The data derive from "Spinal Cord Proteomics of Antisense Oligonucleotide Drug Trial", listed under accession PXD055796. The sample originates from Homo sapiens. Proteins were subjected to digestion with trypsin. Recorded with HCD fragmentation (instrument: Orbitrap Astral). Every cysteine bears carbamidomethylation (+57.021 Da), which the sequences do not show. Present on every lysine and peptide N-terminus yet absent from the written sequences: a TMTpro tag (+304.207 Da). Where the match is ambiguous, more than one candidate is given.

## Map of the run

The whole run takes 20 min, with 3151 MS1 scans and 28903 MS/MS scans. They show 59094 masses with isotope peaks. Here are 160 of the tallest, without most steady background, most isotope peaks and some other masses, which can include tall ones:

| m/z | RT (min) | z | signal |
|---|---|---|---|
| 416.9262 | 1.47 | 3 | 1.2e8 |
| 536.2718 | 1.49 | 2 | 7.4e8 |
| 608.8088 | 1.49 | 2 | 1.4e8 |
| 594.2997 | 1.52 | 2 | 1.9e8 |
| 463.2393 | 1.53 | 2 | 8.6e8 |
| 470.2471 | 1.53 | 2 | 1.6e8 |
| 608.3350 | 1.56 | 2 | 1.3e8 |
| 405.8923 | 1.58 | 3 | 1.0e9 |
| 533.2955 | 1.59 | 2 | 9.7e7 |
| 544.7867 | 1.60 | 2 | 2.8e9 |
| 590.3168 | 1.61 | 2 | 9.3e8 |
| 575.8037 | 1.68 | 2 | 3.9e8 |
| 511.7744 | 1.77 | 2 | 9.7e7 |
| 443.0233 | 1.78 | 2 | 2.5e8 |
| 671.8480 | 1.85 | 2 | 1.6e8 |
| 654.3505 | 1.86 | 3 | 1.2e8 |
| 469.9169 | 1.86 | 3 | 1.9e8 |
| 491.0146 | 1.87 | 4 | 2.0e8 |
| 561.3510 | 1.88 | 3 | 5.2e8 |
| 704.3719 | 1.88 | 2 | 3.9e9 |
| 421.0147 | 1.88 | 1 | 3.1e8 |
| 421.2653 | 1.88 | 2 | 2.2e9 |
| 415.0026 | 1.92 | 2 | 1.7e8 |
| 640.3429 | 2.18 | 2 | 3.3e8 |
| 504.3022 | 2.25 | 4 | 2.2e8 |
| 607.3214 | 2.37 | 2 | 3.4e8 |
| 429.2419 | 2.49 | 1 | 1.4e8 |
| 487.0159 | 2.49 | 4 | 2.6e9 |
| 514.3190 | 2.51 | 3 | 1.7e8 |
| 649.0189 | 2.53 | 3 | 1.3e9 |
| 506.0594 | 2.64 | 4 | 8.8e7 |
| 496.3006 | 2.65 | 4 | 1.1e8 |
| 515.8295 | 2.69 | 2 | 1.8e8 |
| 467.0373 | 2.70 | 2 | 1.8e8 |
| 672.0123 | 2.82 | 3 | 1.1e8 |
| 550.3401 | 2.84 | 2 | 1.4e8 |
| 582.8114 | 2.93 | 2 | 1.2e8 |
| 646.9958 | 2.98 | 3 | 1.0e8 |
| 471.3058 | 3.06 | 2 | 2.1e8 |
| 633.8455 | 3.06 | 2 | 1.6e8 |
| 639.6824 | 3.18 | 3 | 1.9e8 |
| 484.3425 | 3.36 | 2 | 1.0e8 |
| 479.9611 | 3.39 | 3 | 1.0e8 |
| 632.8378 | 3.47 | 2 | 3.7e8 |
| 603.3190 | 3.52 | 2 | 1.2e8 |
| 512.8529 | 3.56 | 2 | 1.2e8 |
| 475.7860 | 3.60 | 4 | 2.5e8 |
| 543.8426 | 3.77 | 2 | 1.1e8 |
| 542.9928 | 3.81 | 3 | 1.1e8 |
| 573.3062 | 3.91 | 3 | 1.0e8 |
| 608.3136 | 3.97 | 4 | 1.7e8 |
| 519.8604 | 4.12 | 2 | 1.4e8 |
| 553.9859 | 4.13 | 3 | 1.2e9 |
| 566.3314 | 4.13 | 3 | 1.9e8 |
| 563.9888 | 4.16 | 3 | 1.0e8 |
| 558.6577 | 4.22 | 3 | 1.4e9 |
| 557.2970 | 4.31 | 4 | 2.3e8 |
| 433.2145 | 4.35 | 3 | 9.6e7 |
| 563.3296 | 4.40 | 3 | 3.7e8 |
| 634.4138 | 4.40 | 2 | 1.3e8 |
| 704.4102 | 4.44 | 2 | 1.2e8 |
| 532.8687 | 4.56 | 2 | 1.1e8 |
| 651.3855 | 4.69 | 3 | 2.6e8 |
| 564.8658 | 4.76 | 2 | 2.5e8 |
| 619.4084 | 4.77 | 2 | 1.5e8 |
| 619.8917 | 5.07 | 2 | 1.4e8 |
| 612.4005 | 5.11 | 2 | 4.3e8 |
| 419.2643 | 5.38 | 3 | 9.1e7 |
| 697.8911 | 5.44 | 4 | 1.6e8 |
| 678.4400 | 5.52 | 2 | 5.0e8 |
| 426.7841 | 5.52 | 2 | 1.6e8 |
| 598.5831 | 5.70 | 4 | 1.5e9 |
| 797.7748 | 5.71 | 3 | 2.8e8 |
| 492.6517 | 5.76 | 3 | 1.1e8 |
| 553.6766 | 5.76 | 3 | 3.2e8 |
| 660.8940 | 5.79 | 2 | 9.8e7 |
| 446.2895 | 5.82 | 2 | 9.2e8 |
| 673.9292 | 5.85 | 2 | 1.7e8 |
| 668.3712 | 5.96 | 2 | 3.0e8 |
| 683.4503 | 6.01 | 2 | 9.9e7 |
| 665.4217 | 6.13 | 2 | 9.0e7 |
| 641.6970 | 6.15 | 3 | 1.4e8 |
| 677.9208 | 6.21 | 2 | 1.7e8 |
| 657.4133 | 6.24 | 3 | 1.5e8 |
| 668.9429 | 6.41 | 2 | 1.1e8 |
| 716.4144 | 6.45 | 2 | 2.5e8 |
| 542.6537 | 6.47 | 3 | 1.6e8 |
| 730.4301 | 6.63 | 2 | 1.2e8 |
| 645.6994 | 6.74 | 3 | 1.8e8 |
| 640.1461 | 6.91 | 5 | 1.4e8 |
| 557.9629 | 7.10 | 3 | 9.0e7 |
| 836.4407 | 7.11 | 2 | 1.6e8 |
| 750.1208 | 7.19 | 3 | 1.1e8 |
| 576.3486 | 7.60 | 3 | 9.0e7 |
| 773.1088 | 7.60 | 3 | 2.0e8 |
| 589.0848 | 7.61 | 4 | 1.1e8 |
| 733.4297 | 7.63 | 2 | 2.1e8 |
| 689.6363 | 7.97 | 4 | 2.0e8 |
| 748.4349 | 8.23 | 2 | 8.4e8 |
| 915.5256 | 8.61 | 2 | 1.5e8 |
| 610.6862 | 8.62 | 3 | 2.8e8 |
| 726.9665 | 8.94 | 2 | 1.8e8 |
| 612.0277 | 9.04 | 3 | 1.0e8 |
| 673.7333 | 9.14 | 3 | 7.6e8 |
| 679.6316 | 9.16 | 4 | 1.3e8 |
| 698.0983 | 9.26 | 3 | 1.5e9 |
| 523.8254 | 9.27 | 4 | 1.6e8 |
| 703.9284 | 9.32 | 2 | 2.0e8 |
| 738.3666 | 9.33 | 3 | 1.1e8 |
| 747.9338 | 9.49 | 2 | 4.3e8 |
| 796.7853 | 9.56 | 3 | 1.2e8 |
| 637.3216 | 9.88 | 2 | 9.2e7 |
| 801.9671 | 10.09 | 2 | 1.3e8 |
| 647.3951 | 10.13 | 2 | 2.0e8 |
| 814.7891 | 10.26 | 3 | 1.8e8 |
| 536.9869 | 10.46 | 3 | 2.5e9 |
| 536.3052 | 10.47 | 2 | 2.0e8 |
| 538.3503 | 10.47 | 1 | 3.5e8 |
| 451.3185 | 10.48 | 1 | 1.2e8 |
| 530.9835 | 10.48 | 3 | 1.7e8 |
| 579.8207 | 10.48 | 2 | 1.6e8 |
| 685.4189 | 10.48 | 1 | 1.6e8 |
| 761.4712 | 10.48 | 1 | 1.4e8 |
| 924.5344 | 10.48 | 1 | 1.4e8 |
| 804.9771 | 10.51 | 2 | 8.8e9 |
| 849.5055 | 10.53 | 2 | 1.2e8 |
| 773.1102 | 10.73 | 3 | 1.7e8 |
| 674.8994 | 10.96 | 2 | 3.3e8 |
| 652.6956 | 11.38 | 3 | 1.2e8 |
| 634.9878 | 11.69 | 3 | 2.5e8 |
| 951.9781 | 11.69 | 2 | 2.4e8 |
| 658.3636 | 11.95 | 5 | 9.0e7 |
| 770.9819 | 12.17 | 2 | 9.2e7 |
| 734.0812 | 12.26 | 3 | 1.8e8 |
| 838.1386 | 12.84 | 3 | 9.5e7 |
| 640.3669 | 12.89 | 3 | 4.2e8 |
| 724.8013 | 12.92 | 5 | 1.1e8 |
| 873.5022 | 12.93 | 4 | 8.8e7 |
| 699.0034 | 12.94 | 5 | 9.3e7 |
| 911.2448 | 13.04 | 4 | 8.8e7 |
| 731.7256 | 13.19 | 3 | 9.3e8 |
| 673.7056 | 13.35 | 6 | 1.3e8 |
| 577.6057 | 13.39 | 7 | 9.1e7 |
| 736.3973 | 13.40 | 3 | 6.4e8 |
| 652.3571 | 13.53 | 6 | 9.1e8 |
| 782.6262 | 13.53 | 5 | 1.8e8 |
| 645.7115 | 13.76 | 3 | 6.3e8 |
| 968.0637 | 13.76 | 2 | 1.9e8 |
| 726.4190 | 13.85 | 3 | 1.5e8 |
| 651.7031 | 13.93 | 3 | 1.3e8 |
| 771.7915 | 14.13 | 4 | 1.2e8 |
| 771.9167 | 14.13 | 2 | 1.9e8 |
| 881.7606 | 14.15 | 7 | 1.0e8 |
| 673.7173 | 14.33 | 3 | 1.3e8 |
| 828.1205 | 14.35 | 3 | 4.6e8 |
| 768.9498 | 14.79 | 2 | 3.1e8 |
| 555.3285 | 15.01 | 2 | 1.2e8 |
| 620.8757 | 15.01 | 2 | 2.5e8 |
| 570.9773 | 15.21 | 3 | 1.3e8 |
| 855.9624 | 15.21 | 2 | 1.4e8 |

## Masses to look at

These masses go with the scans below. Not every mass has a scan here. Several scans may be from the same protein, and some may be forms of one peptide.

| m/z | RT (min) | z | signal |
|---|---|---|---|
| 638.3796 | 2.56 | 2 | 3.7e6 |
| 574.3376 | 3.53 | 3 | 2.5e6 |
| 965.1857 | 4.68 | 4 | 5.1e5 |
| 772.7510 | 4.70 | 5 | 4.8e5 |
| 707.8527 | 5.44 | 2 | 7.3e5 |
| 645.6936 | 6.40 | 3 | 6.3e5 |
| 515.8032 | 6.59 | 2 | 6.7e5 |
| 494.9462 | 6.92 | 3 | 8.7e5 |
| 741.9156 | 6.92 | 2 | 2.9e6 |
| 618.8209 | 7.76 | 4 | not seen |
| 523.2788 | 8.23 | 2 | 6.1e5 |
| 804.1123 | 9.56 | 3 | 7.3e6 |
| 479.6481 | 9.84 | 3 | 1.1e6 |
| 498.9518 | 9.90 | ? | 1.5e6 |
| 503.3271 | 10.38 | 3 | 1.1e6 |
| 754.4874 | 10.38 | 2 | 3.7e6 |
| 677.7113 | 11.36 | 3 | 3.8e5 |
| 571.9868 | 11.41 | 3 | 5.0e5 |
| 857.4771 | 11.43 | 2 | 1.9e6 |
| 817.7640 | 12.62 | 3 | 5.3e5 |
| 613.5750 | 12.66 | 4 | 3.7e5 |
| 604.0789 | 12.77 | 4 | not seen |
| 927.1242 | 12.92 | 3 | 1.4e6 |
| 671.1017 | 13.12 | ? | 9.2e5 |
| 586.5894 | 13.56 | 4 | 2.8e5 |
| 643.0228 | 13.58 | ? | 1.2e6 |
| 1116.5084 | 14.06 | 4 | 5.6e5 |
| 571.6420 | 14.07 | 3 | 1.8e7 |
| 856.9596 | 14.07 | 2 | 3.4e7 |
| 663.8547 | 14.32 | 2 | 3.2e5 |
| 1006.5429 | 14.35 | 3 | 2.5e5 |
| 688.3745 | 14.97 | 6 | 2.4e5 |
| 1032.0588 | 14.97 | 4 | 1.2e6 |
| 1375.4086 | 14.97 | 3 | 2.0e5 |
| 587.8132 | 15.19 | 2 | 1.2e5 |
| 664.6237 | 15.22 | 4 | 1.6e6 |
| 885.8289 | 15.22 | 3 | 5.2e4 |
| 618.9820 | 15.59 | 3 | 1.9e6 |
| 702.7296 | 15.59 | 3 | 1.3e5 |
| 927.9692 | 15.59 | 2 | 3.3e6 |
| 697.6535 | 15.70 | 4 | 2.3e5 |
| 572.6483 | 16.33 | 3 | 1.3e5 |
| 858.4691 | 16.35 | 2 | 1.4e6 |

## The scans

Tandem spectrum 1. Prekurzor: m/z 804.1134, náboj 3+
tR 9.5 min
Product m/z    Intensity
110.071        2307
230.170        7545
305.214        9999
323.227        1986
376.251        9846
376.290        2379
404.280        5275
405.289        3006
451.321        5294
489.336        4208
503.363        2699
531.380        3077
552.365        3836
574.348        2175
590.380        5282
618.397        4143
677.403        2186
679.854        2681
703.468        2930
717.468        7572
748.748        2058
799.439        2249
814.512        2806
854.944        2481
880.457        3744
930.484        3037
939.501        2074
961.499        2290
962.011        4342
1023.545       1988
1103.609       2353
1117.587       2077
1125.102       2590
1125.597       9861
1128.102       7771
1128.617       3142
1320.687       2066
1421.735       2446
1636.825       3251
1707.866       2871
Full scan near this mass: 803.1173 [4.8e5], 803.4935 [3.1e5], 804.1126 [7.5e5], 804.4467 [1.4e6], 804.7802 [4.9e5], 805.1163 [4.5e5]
Putative peptide: unassigned

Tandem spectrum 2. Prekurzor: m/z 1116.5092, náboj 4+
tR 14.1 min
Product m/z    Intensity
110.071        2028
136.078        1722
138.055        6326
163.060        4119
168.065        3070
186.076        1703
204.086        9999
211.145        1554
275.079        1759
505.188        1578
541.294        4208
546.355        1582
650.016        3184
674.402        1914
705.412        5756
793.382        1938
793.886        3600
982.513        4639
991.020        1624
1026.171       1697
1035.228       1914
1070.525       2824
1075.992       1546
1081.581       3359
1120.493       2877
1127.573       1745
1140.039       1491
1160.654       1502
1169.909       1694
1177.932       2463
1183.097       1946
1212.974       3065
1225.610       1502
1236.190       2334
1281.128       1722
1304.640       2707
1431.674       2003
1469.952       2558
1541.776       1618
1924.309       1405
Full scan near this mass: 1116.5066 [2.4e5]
Putative peptide: unidentified

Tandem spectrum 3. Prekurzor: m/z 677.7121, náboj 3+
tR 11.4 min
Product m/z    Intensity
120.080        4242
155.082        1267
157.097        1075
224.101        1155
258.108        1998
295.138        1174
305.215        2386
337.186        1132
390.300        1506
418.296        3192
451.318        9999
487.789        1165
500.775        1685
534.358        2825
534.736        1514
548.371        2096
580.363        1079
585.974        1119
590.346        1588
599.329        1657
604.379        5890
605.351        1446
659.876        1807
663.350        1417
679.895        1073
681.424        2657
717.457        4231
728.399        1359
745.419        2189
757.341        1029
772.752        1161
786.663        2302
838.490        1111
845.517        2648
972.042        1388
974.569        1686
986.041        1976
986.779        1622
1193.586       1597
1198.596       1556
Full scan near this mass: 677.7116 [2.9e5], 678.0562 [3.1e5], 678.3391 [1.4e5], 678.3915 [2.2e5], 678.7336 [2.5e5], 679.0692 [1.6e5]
Putative peptide: LWIQEGPSAFM(ox)K
Reliability: 0.99
Fragment assignments: immonium F at 120.080, int. GP at 155.082, int. QE at 258.108, intact tag at 305.215, a1 at 390.300, b1 at 418.296, y1 at 451.318, y6++ at 500.775, y2-CH4SO at 534.358, b2 at 604.379, y3-CH4SO at 681.424, b3 at 717.457, y3-NH3 at 728.399, y3 at 745.419, b4 at 845.517, b5 at 974.569

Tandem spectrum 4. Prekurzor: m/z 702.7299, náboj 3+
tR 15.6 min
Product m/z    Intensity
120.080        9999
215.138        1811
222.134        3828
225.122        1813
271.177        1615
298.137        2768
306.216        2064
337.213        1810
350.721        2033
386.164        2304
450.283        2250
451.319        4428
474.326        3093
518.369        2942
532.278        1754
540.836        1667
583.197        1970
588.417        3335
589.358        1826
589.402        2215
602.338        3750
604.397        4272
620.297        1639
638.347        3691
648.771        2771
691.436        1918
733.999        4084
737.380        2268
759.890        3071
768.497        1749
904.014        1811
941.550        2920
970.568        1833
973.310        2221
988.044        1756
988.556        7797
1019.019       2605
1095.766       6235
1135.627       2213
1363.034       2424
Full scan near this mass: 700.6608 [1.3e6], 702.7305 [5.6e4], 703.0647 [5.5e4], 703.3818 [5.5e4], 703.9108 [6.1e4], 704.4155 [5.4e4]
Putative peptide: VLSSPAEFFELMK
Reliability: 0.90
Fragment assignments: immonium F at 120.080, int. PAE at 298.137, y1 at 451.319, b3 at 604.397, b7 at 988.556, b8 at 1135.627

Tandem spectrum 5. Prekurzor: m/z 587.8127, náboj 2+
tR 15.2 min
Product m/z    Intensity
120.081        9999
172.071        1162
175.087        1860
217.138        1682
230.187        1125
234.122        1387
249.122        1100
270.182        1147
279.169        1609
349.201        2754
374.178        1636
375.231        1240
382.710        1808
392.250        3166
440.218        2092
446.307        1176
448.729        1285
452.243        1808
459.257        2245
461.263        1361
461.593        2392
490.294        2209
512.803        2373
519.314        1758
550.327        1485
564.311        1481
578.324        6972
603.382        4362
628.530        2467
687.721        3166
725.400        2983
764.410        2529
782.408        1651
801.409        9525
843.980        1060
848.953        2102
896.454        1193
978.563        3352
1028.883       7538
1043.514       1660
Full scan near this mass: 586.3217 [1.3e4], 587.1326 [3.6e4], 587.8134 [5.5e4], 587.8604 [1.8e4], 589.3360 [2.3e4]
Putative peptide: SWFGNFI
Reliability: 0.98
Fragment assignments: immonium F at 120.081, y2 at 279.169, b1 at 392.250, a2 at 550.327, b2 at 578.324, b3 at 725.400, b4-H2O at 764.410, b4 at 782.408, b5 at 896.454, b6 at 1043.514

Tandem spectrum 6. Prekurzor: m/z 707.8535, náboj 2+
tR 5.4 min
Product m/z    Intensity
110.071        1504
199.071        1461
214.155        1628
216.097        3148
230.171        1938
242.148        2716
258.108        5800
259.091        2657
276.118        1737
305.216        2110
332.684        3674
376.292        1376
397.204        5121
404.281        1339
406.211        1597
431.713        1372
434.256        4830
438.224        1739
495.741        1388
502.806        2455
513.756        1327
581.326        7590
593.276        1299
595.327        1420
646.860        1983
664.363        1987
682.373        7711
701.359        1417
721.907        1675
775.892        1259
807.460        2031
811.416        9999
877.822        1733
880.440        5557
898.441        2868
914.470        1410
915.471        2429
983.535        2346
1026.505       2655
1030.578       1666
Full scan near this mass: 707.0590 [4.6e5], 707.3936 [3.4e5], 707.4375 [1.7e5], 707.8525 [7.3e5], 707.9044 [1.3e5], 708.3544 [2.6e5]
Putative peptide: EFTESQLQE
Reliability: 0.99
Fragment assignments: int. QL-CO at 214.155, int. SQ at 216.097, int. QL at 242.148, y2-H2O at 258.108, y2-NH3 at 259.091, y2 at 276.118, intact tag at 305.216, b1 at 434.256, b2 at 581.326, b3-H2O at 664.363, b3 at 682.373, b4 at 811.416, b5-H2O at 880.440, b5 at 898.441, b6 at 1026.505

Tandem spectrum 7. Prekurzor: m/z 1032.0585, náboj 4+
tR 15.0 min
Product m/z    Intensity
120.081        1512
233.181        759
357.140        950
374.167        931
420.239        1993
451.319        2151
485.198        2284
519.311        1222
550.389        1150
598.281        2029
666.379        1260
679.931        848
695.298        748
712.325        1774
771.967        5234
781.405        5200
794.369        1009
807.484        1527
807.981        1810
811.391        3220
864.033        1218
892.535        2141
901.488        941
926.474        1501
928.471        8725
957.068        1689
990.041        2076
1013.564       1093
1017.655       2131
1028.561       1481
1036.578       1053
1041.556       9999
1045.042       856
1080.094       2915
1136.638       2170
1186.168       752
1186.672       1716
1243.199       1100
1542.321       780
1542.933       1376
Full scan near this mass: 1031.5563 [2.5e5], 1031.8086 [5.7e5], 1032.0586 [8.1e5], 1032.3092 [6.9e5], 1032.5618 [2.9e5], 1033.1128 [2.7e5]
Putative peptide: DVFDFIPGSDQLNVISCQGLAPSQGRPGLSLVK picked at isotope +2
Reliability: 0.99
Fragment assignments: immonium F at 120.081, int. PGSD at 357.140, b1 at 420.239, y1 at 451.319, int. PGSDQ at 485.198, b2 at 519.311, y2 at 550.389, int. PGSDQL at 598.281, b3 at 666.379, y10++ at 679.931, y12++ at 771.967, b4 at 781.405, y13++ at 807.484, y13++ isotope at 807.981, y14++ at 864.033, y15++ at 892.535, b5 at 928.471, a6 at 1013.564, y7 at 1017.655, y17++ at 1036.578, b6 at 1041.556, y18++ at 1080.094, y19++ at 1136.638, y20++ at 1186.168, y20++ isotope at 1186.672, y21++ at 1243.199, y12 at 1542.933

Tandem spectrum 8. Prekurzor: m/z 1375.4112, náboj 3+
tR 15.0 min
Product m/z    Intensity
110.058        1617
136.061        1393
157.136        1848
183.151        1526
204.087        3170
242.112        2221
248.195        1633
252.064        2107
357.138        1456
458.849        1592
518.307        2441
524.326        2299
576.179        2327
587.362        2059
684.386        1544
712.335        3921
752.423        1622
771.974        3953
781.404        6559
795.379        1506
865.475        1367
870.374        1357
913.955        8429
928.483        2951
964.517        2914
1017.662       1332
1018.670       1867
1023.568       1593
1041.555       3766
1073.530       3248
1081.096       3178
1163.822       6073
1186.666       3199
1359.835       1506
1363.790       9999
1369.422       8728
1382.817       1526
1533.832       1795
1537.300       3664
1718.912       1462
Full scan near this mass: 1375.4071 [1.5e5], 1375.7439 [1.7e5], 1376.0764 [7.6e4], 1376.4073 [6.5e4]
Putative peptide: DVFDFIPGSDQLNVISCQGLAPSQGRPGLSLVK picked at isotope +1
Reliability: 0.60
Fragment assignments: int. PGS at 242.112, y12++ at 771.974, b4 at 781.404, b5 at 928.483, y7 at 1017.662, y7 isotope at 1018.670, b6 at 1041.555, y23++ at 1363.790, precursor-NH3+++ at 1369.422

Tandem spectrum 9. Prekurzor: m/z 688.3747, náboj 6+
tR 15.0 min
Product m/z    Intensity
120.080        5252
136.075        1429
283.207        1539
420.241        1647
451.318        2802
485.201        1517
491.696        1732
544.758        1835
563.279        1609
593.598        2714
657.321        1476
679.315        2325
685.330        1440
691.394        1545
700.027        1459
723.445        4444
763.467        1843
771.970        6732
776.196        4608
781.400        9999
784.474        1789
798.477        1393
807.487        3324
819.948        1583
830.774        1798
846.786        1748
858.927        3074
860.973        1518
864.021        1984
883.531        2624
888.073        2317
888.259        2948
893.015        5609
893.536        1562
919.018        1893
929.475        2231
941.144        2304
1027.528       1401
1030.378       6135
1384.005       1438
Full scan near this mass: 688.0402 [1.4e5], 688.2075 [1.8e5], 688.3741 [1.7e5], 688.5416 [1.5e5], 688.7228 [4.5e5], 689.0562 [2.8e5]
Putative peptide: DVFDFIPGSDQLNVISCQGLAPSQGRPGLSLVK picked at isotope +2
Reliability: 0.90
Fragment assignments: immonium F at 120.080, b1 at 420.241, y1 at 451.318, int. PGSDQ at 485.201, y17+++ at 691.394, y11++ at 723.445, y12-NH3++ at 763.467, y12++ at 771.970, b4 at 781.400, y13-H2O++ at 798.477, y13++ at 807.487, y14++ at 864.021, y15-H2O++ at 883.531

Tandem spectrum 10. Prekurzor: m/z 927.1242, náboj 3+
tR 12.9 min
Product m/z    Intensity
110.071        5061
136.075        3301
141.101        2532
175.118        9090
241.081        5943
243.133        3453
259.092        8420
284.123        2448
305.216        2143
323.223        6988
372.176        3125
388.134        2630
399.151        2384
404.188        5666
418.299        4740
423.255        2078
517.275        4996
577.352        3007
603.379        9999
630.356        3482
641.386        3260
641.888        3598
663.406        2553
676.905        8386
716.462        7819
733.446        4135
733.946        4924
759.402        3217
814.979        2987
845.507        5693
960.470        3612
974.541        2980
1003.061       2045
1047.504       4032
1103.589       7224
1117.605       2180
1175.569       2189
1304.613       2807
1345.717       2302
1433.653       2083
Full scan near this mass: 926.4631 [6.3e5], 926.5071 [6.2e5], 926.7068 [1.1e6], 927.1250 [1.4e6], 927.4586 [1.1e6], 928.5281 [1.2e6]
Putative peptide: LGQLEEELEEEQSNSELLNDR picked at isotope +1
Reliability: 0.99
Fragment assignments: y1 at 175.118, int. EE-H2O at 241.081, int. LE at 243.133, int. EE at 259.092, intact tag at 305.216, int. LEE at 372.176, int. EEE at 388.134, y3 at 404.188, b1 at 418.299, y4 at 517.275, b3 at 603.379, y5 at 630.356, b4 at 716.462, y6 at 759.402, b5 at 845.507, y8 at 960.470, b6 at 974.541, y9 at 1047.504, b7 at 1103.589, y10 at 1175.569, y11 at 1304.613, b9 at 1345.717, y12 at 1433.653

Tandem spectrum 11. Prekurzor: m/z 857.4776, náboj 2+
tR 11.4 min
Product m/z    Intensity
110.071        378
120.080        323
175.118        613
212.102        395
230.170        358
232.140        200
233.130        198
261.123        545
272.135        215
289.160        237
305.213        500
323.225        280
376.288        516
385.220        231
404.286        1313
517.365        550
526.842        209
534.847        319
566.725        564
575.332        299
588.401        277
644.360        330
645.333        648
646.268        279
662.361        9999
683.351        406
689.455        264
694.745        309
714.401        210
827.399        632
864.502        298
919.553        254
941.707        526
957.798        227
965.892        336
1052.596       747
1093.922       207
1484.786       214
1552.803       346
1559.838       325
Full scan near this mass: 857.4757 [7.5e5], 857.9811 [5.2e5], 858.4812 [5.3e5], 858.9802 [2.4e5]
Putative peptide: VLATTFDPYLGGR
Reliability: 0.99
Fragment assignments: immonium F at 120.080, y1 at 175.118, y2 at 232.140, int. PY at 261.123, y3-NH3 at 272.135, y3 at 289.160, intact tag at 305.213, a1 at 376.288, y4-NH3 at 385.220, b1 at 404.286, b2 at 517.365, b3 at 588.401, y6-NH3 at 645.333, y6 at 662.361, b4 at 689.455, b6-H2O at 919.553, b7 at 1052.596

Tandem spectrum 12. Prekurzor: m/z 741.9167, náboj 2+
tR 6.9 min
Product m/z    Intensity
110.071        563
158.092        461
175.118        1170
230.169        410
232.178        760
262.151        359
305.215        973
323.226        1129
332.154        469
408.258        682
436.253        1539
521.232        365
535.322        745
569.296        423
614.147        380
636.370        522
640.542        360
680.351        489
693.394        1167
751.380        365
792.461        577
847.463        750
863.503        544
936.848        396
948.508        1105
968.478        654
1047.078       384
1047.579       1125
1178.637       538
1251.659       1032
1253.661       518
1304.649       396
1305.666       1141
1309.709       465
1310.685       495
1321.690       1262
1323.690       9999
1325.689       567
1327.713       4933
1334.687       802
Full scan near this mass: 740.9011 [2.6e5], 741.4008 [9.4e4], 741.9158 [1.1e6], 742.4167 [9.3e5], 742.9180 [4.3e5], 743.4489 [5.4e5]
Putative peptide: MVTGVASALSSR
Reliability: 0.99
Fragment assignments: y1-NH3 at 158.092, y1 at 175.118, y2 at 262.151, intact tag at 305.215, y3-NH3 at 332.154, a1 at 408.258, b1 at 436.253, b2 at 535.322, b3 at 636.370, b4 at 693.394, b5 at 792.461, y9 at 847.463, b6 at 863.503, y10 at 948.508, y11 at 1047.579

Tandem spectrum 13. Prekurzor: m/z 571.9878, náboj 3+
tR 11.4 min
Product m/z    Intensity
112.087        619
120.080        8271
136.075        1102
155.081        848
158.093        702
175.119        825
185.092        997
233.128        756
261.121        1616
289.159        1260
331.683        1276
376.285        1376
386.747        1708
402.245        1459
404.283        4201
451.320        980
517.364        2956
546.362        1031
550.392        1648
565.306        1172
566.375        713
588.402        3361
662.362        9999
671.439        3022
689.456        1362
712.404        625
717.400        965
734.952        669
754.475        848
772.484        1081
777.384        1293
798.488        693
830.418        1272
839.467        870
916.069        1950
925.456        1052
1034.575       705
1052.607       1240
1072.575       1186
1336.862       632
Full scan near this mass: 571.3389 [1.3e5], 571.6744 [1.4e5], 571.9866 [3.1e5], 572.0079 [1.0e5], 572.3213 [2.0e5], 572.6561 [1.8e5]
The same neutral mass as scan 11, in a different charge state and at about the same time. Recurring here: that scan's b1, b2, b3, b4, b7, y1, y3 and y6.
Putative peptide: VLATTFDPYLGGR
Reliability: 0.99
Fragment assignments: immonium R-NH3 at 112.087, immonium F at 120.080, immonium Y at 136.075, y1-NH3 at 158.093, y1 at 175.119, int. PY-CO at 233.128, int. PY at 261.121, y3 at 289.159, y6++ at 331.683, a1 at 376.285, y4 at 402.245, b1 at 404.283, b2 at 517.364, y5 at 565.306, b3 at 588.402, y6 at 662.362, b4-H2O at 671.439, b4 at 689.456, b5-H2O at 772.484, y7 at 777.384, b7-H2O at 1034.575, b7 at 1052.607

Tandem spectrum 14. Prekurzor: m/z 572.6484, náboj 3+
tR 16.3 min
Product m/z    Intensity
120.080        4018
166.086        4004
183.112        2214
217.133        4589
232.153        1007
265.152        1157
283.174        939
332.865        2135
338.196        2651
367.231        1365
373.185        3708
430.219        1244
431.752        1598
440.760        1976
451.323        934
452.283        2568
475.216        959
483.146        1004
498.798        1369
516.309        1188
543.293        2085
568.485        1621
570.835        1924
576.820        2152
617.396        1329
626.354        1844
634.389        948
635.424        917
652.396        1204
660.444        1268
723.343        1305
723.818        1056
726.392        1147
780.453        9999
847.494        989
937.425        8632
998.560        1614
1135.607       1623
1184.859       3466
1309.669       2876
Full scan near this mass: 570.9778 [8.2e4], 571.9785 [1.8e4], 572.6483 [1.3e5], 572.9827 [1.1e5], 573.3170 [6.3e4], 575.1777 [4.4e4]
Putative peptide: FLSQPFQVAEVF
Reliability: 0.90
Fragment assignments: immonium F at 120.080, y1 at 166.086, y2 at 265.152, int. QPF at 373.185, b1 at 452.283, int. PFQVA at 543.293, b3-H2O at 634.389, b3 at 652.396, b4 at 780.453, b7-NH3 at 1135.607

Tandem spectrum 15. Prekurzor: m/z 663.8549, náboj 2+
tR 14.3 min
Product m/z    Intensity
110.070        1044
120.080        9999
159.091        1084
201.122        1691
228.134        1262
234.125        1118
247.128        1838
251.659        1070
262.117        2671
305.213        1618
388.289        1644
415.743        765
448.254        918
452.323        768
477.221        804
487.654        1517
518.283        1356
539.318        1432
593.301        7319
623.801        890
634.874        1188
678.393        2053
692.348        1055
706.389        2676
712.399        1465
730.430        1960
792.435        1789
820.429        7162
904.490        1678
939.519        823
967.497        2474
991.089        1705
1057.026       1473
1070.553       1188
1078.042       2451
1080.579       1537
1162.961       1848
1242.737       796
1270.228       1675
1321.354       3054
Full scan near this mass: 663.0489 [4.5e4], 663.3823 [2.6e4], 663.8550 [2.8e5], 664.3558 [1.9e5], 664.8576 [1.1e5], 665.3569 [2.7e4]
Putative peptide: ACGLNFIDL
Reliability: 0.98
Fragment assignments: immonium F at 120.080, int. LN at 228.134, int. NF-CO at 234.125, y2 at 247.128, int. NF at 262.117, intact tag at 305.213, b3 at 593.301, a4 at 678.393, b4 at 706.389, a5 at 792.435, b5 at 820.429, b6 at 967.497, b7 at 1080.579

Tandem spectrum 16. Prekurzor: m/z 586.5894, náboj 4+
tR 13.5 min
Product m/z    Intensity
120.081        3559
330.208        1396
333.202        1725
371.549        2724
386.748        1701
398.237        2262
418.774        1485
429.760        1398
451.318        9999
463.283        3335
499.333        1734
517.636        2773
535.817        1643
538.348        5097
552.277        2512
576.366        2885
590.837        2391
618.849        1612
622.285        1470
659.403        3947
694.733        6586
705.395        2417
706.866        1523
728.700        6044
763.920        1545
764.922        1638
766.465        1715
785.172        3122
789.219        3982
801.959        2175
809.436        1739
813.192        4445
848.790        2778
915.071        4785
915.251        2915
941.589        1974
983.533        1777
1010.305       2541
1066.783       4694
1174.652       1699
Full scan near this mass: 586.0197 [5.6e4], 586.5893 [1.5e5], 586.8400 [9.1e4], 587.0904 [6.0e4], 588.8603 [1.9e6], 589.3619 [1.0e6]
Putative peptide: ASLTLSGGPSALAFDLSK
Reliability: 0.90
Fragment assignments: immonium F at 120.081, y1 at 451.318, b2 at 463.283, y2 at 538.348, b3 at 576.366, b4-H2O at 659.403, y11++ at 705.395, y4 at 766.465

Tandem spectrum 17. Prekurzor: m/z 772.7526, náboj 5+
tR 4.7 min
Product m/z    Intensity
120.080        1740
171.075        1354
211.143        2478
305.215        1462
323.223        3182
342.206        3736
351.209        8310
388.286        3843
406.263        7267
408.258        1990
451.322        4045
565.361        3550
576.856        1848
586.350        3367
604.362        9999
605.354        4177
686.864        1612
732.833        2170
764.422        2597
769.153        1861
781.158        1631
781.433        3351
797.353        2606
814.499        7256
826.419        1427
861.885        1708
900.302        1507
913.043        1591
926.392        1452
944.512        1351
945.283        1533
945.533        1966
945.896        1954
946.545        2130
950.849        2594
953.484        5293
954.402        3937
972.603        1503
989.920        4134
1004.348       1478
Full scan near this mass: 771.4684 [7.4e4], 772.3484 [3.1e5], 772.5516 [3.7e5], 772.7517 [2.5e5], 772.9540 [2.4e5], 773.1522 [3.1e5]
Putative peptide: TPTPLMANDSTETSEAGEEEEDHEGDSENK picked at isotope +2
Reliability: 0.90
Fragment assignments: int. PL at 211.143, intact tag at 305.215, b1 at 406.263, y1 at 451.322, y2 at 565.361, b3-H2O at 586.350, b3 at 604.362, y4-NH3 at 764.422, y4 at 781.433, b5 at 814.499, b6 at 945.533, y14-NH3++ at 945.896, b6 isotope at 946.545, y6 at 953.484, y14++ at 954.402, y15++ at 989.920

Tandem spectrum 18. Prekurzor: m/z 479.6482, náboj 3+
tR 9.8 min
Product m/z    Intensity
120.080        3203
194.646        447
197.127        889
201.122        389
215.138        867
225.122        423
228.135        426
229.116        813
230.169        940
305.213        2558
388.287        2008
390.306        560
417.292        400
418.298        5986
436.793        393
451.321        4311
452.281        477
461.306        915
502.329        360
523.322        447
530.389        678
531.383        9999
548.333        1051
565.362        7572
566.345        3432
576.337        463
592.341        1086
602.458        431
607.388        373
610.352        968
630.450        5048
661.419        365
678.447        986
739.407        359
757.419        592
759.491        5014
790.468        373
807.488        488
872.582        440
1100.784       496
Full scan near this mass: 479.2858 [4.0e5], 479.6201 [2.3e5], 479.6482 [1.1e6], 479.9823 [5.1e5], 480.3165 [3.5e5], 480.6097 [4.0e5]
Putative peptide: LLVELNK
Reliability: 0.80
Alternative assignments: ILVEINK, 0.15
Fragment assignments (best match): int. VE-CO at 201.122, int. LN at 228.135, int. VE at 229.116, intact tag at 305.213, a1 at 390.306, b1 at 418.298, y1 at 451.321, b2 at 531.383, y2-NH3 at 548.333, y2 at 565.362, a3 at 602.458, b3 at 630.450, y3-NH3 at 661.419, y3 at 678.447, b4 at 759.491, y4-NH3 at 790.468, y4 at 807.488, b5 at 872.582

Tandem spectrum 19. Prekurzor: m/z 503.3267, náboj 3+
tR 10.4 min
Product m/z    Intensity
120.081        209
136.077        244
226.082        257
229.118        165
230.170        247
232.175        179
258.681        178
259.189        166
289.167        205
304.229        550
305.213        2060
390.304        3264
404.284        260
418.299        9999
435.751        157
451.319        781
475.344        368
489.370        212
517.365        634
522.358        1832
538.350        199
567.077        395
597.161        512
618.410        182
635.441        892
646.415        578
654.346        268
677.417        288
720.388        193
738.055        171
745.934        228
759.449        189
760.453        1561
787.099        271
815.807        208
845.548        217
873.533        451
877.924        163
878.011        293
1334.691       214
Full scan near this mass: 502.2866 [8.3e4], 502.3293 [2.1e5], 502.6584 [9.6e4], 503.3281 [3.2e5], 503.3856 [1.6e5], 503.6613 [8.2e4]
Putative peptide: LVENILAK
Reliability: 0.99
Fragment assignments: int. VE at 229.118, intact tag at 305.213, a1 at 390.304, b1 at 418.299, y1 at 451.319, a2 at 489.370, b2 at 517.365, y2 at 522.358, a3 at 618.410, y3 at 635.441, b3 at 646.415, b4 at 760.453, y5-NH3 at 845.548, b5 at 873.533

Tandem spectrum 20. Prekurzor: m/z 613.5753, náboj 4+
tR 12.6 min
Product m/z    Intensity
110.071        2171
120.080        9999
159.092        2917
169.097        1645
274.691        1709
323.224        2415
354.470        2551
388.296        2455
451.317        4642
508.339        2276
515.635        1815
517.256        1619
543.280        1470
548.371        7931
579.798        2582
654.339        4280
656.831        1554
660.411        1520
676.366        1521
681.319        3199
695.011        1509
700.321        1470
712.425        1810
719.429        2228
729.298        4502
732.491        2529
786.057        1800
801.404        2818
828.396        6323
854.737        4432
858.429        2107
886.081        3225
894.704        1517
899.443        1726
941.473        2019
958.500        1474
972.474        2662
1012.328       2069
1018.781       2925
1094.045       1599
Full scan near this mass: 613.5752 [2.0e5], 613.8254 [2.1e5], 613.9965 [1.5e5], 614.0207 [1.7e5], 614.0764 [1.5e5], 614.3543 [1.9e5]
Putative peptide: FDSFGNLSSASAIMGNPK
Reliability: 0.90
Fragment assignments: immonium F at 120.080, y2++ at 274.691, y1 at 451.317, y2 at 548.371, b3 at 654.339, y4 at 719.429, b4 at 801.404, b5 at 858.429, b6 at 972.474

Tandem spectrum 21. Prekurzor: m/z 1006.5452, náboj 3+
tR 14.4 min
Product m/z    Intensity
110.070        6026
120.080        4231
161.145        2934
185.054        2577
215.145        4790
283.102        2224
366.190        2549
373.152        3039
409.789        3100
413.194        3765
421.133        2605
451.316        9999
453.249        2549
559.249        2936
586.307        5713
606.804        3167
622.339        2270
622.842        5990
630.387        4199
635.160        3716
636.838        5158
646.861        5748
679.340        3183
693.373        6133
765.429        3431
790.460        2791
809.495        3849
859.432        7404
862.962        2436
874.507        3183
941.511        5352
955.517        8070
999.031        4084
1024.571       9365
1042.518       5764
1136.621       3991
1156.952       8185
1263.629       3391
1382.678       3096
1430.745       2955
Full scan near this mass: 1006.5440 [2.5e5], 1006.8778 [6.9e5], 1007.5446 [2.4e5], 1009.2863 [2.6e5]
Putative peptide: NGVGLEFNHLFGYGVLDAGAMVK picked at isotope +1
Reliability: 0.45
Alternative assignments: GESCSLCSKEEKCVK, 0.15
Fragment assignments (best match): immonium H at 110.070, immonium F at 120.080, y1 at 451.316, b9++ at 636.838, b10++ at 693.373, y5 at 809.495, b6 at 874.507, y15++ at 941.511

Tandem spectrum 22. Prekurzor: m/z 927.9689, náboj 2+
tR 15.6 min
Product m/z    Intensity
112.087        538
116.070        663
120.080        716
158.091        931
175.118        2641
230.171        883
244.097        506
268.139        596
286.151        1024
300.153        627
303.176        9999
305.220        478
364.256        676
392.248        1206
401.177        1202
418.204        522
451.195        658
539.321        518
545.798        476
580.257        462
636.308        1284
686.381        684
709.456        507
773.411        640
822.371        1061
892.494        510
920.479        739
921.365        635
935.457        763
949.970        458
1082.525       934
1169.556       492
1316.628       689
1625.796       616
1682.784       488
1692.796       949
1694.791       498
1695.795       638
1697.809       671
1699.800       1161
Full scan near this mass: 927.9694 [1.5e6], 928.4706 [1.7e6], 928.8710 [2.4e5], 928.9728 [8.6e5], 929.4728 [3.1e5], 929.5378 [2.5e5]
Putative peptide: SFFSFLGEAFDGAR
Reliability: 0.99
Fragment assignments: immonium R-NH3 at 112.087, immonium F at 120.080, y1-NH3 at 158.091, y1 at 175.118, y3-NH3 at 286.151, int. LGE at 300.153, y3 at 303.176, b1 at 392.248, y4-NH3 at 401.177, y4 at 418.204, y6 at 636.308, b3 at 686.381, b4 at 773.411, y8 at 822.371, b5 at 920.479, y9 at 935.457, y10 at 1082.525, y11 at 1169.556, y12 at 1316.628

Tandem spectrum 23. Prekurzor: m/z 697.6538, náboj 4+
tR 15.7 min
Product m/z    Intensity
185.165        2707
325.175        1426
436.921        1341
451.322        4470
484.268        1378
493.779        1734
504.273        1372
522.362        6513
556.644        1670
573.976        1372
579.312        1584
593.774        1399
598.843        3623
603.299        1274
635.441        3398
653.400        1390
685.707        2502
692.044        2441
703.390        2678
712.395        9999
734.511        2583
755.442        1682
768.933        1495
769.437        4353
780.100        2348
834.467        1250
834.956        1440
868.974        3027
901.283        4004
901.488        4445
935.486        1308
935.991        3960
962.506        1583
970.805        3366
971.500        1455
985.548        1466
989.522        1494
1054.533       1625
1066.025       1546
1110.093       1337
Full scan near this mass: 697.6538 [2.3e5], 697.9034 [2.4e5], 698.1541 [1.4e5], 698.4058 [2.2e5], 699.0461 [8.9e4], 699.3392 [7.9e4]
Putative peptide: NVHTQTPLLDLMSDALVLAK
Reliability: 0.90
Fragment assignments: y1 at 451.322, b6-H2O++ at 484.268, y2 at 522.362, y3 at 635.441, b10-H2O++ at 703.390, b10++ at 712.395, y4 at 734.511, b11++ at 768.933, b12++ at 834.467, b13-H2O++ at 868.974, b14++ at 935.486, b15-NH3++ at 962.506, b6 at 985.548

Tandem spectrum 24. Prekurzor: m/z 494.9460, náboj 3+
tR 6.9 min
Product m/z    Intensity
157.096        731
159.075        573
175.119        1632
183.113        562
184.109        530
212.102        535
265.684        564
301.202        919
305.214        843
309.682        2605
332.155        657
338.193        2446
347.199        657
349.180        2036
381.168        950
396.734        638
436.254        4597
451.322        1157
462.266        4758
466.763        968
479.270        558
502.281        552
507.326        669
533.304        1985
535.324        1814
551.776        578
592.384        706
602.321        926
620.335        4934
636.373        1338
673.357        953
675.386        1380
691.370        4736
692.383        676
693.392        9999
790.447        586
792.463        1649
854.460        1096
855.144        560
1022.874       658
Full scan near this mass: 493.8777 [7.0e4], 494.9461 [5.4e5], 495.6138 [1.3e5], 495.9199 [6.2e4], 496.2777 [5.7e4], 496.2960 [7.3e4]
The same neutral mass as scan 12, at another charge and at about the same time. Recurring here: scan 12's b1, b2, b3, b4, b5 and y1.
Putative peptide: MVTGVASALSSR
Reliability: 0.99
Fragment assignments: int. GV at 157.096, int. TG at 159.075, y1 at 175.119, intact tag at 305.214, y3-NH3 at 332.155, y3 at 349.180, b1 at 436.254, y4 at 462.266, a2 at 507.326, y5 at 533.304, b2 at 535.324, y6-H2O at 602.321, y6 at 620.335, b3 at 636.373, y7-H2O at 673.357, b4-H2O at 675.386, y7 at 691.370, b4 at 693.392, y8 at 790.447, b5 at 792.463

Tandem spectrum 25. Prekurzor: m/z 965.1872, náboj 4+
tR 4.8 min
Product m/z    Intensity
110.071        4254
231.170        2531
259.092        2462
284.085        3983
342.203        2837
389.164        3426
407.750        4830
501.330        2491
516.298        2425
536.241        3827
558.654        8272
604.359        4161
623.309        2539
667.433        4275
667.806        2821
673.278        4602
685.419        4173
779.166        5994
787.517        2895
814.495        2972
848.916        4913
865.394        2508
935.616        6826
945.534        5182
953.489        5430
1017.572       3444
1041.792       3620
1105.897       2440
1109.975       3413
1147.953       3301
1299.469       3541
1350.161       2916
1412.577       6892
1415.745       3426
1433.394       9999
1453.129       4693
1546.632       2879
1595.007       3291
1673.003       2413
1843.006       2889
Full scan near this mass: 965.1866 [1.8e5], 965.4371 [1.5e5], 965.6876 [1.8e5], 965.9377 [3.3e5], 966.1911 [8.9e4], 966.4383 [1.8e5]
Putative peptide: TPTPLMANDSTETSEAGEEEEDHEGDSENK
Reliability: 0.60
Fragment assignments: immonium H at 110.071, int. TSEA at 389.164, b3 at 604.359, y9++ at 667.806, b5 at 814.495, b6 at 945.534, y6 at 953.489, y23-H2O++ at 1412.577, b24++ at 1453.129

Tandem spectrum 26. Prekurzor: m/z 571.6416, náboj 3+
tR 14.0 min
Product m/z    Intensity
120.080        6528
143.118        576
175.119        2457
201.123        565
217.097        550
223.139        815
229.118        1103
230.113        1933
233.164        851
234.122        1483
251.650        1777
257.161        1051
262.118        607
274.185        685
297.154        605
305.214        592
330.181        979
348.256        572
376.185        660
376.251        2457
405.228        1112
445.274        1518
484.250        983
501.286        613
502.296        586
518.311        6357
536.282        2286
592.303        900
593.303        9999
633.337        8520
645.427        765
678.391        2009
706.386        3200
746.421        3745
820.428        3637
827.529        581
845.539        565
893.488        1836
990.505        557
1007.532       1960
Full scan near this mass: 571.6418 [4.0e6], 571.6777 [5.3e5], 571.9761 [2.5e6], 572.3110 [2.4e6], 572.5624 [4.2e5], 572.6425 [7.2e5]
Against scan 15, this peptide measures about 386.21 Da heavier. The peaks in common include scan 15's b3, b4 and b5. Shifted by that mass: scan 15's y2 to 633.337 (y5 here).
Putative peptide: ACGLNFIDLMVR
Reliability: 0.99
Fragment assignments: immonium F at 120.080, y1 at 175.119, int. ID-CO at 201.123, int. ID at 229.118, int. NF-CO at 234.122, y2-NH3 at 257.161, int. NF at 262.118, y2 at 274.185, intact tag at 305.214, a1 at 348.256, int. FID at 376.185, b1 at 376.251, y3 at 405.228, y4-NH3 at 501.286, y4 at 518.311, b2 at 536.282, b3 at 593.303, y5 at 633.337, a4 at 678.391, b4 at 706.386, y6 at 746.421, b5 at 820.428, y7 at 893.488, y8-NH3 at 990.505, y8 at 1007.532

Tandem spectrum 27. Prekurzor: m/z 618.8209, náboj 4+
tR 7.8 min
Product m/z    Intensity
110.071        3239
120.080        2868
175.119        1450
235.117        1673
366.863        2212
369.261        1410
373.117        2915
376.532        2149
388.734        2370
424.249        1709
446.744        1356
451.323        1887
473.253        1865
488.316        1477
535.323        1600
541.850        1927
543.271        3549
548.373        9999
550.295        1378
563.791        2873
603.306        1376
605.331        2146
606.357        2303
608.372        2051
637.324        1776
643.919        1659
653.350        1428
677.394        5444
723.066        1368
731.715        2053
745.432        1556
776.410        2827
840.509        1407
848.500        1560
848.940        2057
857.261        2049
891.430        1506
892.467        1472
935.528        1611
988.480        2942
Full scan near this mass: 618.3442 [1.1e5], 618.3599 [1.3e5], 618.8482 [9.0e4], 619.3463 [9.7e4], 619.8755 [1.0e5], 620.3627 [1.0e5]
Putative peptide: GVFHM(ox)PHFIPPDCQSLLR picked at isotope +1
Reliability: 0.98
Fragment assignments: immonium H at 110.071, immonium F at 120.080, y1 at 175.119, int. PDC at 373.117, b5++ at 446.744, y4 at 488.316, y9++ at 543.271, b7++ at 563.791, b3 at 608.372, b8++ at 637.324, b4 at 745.432, y6 at 776.410, y7 at 891.430, b5 at 892.467, y8 at 988.480

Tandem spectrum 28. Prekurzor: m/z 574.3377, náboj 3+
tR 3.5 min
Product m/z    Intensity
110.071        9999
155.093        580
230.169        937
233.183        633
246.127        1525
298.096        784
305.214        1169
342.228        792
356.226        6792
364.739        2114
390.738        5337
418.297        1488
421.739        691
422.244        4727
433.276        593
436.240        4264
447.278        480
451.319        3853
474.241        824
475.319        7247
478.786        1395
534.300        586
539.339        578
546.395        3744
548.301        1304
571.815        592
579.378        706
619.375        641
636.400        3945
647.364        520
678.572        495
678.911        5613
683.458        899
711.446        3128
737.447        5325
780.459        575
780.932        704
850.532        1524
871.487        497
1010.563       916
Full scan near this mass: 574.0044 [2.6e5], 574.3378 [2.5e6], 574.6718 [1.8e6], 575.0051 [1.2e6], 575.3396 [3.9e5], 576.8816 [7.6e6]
Putative peptide: LGVHCITGQK
Reliability: 0.99
Fragment assignments: immonium H at 110.071, int. HC at 298.096, intact tag at 305.214, b4++ at 356.226, b1 at 418.297, b5++ at 436.240, y1 at 451.319, b2 at 475.319, b7-H2O++ at 534.300, a3 at 546.395, b8++ at 571.815, y2 at 579.378, y3-NH3 at 619.375, y3 at 636.400, b4 at 711.446, y4 at 737.447, y5 at 850.532, b5 at 871.487, y6 at 1010.563

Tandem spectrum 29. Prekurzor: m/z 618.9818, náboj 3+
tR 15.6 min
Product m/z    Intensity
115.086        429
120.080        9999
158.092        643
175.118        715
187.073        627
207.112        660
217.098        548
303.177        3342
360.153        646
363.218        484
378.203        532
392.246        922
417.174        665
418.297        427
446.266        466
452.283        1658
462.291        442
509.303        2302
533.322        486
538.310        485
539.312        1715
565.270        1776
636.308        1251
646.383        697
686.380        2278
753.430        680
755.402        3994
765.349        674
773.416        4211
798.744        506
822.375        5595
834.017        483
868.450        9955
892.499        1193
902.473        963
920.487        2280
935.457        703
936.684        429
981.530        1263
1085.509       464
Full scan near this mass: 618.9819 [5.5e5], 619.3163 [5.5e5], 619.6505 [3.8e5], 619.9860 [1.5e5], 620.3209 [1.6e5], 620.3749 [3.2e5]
The same neutral mass as scan 22, in a different charge state and at about the same time. Shared peaks include that scan's b3, b4, b5, y1, y3, y6, y8 and y9.
Putative peptide: SFFSFLGEAFDGAR
Reliability: 0.99
Fragment assignments: immonium F at 120.080, y1-NH3 at 158.092, y1 at 175.118, y3 at 303.177, b1 at 392.246, b2 at 539.312, y5 at 565.270, y6 at 636.308, b3 at 686.380, b4-H2O at 755.402, y7 at 765.349, b4 at 773.416, y8 at 822.375, b5-H2O at 902.473, b5 at 920.487, y9 at 935.457

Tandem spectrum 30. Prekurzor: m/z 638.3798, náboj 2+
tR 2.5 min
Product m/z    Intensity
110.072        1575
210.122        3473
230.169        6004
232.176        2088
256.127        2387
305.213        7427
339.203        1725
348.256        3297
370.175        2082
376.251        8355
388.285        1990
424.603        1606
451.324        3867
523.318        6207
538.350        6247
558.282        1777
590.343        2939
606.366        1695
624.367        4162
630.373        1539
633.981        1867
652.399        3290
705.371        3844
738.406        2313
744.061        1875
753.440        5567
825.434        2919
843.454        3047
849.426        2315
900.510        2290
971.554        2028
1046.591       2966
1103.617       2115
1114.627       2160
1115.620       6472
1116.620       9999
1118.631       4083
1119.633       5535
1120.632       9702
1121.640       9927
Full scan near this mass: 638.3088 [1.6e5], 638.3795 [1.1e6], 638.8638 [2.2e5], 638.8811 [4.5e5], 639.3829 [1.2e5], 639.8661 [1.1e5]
Putative peptide: AFTGSGK
Reliability: 0.85
Alternative assignments: AFTGGSK, 0.05
Fragment assignments (best match): intact tag at 305.213, a1 at 348.256, b1 at 376.251, y1 at 451.324, b2 at 523.318, b3 at 624.367, y4 at 652.399, y5 at 753.440, b6 at 825.434, y6 at 900.510

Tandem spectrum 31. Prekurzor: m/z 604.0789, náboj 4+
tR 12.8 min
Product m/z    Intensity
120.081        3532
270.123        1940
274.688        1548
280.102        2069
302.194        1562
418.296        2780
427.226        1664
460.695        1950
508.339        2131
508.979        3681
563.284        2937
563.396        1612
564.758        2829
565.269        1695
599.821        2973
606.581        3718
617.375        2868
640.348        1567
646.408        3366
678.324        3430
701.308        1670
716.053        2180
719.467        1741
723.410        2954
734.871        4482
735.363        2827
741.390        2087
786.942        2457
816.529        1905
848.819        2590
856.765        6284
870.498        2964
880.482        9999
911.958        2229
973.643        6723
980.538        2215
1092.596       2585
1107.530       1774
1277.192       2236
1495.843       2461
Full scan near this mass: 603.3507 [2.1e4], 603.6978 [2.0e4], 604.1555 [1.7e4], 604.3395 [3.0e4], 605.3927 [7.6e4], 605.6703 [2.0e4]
Putative peptide: LVEWIIVQCGPDVGRPDR
Reliability: 0.90
Fragment assignments: b1 at 418.296, y10++ at 564.758, precursor-NH3++++ at 599.821, b3 at 646.408, y12++ at 678.324, y13++ at 734.871

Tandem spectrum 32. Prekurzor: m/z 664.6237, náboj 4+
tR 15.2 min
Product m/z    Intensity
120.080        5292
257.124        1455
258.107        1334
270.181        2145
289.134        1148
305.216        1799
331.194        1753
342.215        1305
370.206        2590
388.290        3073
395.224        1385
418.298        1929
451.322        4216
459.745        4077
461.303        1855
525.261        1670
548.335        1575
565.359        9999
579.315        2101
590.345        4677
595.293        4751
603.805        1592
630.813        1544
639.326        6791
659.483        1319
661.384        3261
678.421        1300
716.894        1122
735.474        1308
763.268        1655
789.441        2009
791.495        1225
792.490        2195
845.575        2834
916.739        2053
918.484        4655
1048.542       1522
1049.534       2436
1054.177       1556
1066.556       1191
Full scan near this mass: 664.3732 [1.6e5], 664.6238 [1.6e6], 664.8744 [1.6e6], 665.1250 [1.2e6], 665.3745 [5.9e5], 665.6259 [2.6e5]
Putative peptide: LGDAQEMR(cit)AVVLAGFGGLNK
Reliability: 0.90
Fragment assignments: immonium F at 120.080, int. QE at 258.107, int. AVV at 270.181, int. MR(cit) at 289.134, intact tag at 305.216, b1 at 418.298, y1 at 451.322, y2-NH3 at 548.335, y2 at 565.359, b3 at 590.345, b8-NH3++ at 595.293, b8++ at 603.805, b9-NH3++ at 630.813, b9++ at 639.326, b4 at 661.384, y4 at 735.474, b5 at 789.441, y5 at 792.490, b6 at 918.484, b7 at 1049.534

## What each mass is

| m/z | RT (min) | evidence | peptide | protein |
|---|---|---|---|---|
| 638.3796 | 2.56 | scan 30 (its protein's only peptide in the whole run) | AFTGSGK | DDX41 (rests on one peptide) |
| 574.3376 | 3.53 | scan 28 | LGVHCITGQK | BRSK1 |
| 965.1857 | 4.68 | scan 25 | TPTPLMANDSTETSEAGEEEEDHEGDSENK (uncertain) | VAT1L, if the peptide is right |
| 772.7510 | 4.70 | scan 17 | TPTPLMANDSTETSEAGEEEEDHEGDSENK picked at isotope +2 | VAT1L |
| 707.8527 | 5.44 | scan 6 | EFTESQLQE | TAGLN |
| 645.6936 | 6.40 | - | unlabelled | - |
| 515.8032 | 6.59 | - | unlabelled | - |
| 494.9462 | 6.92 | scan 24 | MVTGVASALSSR | HBG2 (or a close relative) |
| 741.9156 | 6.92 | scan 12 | MVTGVASALSSR | HBG2 (or a close relative) |
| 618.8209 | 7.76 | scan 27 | GVFHM(ox)PHFIPPDCQSLLR picked at isotope +1 | BRSK1 (or a close relative) |
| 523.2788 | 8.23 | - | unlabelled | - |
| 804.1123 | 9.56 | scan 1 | unlabelled | - |
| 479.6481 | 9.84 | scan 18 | LLVELNK (I or L uncertain) | PREX1 (or a close relative) |
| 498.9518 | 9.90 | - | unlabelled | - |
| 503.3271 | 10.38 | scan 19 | LVENILAK | PREX1 |
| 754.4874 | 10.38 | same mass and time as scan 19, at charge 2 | LVENILAK | PREX1 |
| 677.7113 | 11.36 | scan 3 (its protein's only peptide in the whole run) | LWIQEGPSAFM(ox)K | SLC25A18 (rests on one peptide) |
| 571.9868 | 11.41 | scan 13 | VLATTFDPYLGGR | HSPA4L |
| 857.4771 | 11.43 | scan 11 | VLATTFDPYLGGR | HSPA4L |
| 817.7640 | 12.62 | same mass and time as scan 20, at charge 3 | FDSFGNLSSASAIMGNPK | HBG2 (or a close relative) |
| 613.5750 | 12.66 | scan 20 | FDSFGNLSSASAIMGNPK | HBG2 (or a close relative) |
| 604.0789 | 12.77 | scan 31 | LVEWIIVQCGPDVGRPDR | TAGLN |
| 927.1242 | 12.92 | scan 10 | LGQLEEELEEEQSNSELLNDR picked at isotope +1 | MYH14 |
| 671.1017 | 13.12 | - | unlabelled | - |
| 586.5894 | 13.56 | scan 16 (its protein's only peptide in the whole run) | ASLTLSGGPSALAFDLSK | PAXX (rests on one peptide) |
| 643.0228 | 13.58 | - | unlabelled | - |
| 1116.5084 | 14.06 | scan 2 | unlabelled | - |
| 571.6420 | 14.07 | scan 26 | ACGLNFIDLMVR | VAT1L |
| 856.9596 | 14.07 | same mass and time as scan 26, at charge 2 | ACGLNFIDLMVR | VAT1L |
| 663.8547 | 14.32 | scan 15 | ACGLNFIDL | VAT1L |
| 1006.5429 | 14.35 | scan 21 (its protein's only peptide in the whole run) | NGVGLEFNHLFGYGVLDAGAMVK picked at isotope +1 (only a guess) | PCSK2, if the peptide is right (rests on one peptide) |
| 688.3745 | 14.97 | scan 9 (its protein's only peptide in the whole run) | DVFDFIPGSDQLNVISCQGLAPSQGRPGLSLVK picked at isotope +2 | COL6A1 (rests on one peptide) |
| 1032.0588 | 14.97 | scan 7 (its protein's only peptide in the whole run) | DVFDFIPGSDQLNVISCQGLAPSQGRPGLSLVK picked at isotope +2 | COL6A1 (rests on one peptide) |
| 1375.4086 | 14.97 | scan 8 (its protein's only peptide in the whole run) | DVFDFIPGSDQLNVISCQGLAPSQGRPGLSLVK picked at isotope +1 (uncertain) | COL6A1, if the peptide is right (rests on one peptide) |
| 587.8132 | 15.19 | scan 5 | SWFGNFI | BRSK1 (or a close relative) |
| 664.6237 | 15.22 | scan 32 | LGDAQEMR(cit)AVVLAGFGGLNK | VAT1L |
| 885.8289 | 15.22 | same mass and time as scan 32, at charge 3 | LGDAQEMR(cit)AVVLAGFGGLNK | VAT1L |
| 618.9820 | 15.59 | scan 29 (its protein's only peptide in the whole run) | SFFSFLGEAFDGAR | SAA1 (or a close relative) (rests on one peptide) |
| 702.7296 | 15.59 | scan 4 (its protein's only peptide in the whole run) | VLSSPAEFFELMK | PGS1 (rests on one peptide) |
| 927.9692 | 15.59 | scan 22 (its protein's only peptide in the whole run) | SFFSFLGEAFDGAR | SAA1 (or a close relative) (rests on one peptide) |
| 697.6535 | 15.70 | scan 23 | NVHTQTPLLDLMSDALVLAK | NMT1 |
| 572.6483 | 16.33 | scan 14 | FLSQPFQVAEVF | ATP5F1B |
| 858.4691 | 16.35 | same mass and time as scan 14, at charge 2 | FLSQPFQVAEVF | ATP5F1B |

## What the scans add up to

- Scans 5, 27 and 28: 3 peptides of Serine/threonine-protein kinase BRSK1 (BRSK1, Q8TDC3). These scans cover residues 50-59, 246-263 and 594-600 of its 778 residues. 2 of the peptides could also come from a close relative.
- Scans 6 and 31: 2 peptides of Transgelin (TAGLN, Q01995). These scans cover residues 30-47 and 162-170 of its 201 residues.
- Scans 12, 20 and 24: 2 peptides of Hemoglobin subunit gamma-2 (HBG2, P69892). These scans cover residues 43-60 and 134-145 of its 147 residues. 1 of the peptides could also come from a close relative.
- Scans 15, 17, 26 and 32: 4 peptides of Synaptic vesicle membrane protein VAT-1 homolog-like (VAT1L, Q9HCJ6). These scans cover residues 36-55, 77-88 and 383-412 of its 419 residues. Scan 25 may belong here too.
- Scans 18 and 19: 2 peptides of Phosphatidylinositol 3,4,5-trisphosphate-dependent Rac exchanger 1 protein (PREX1, Q8TCU6). These scans cover residues 158-164 and 617-624 of its 1659 residues. 1 of the peptides could also come from a close relative.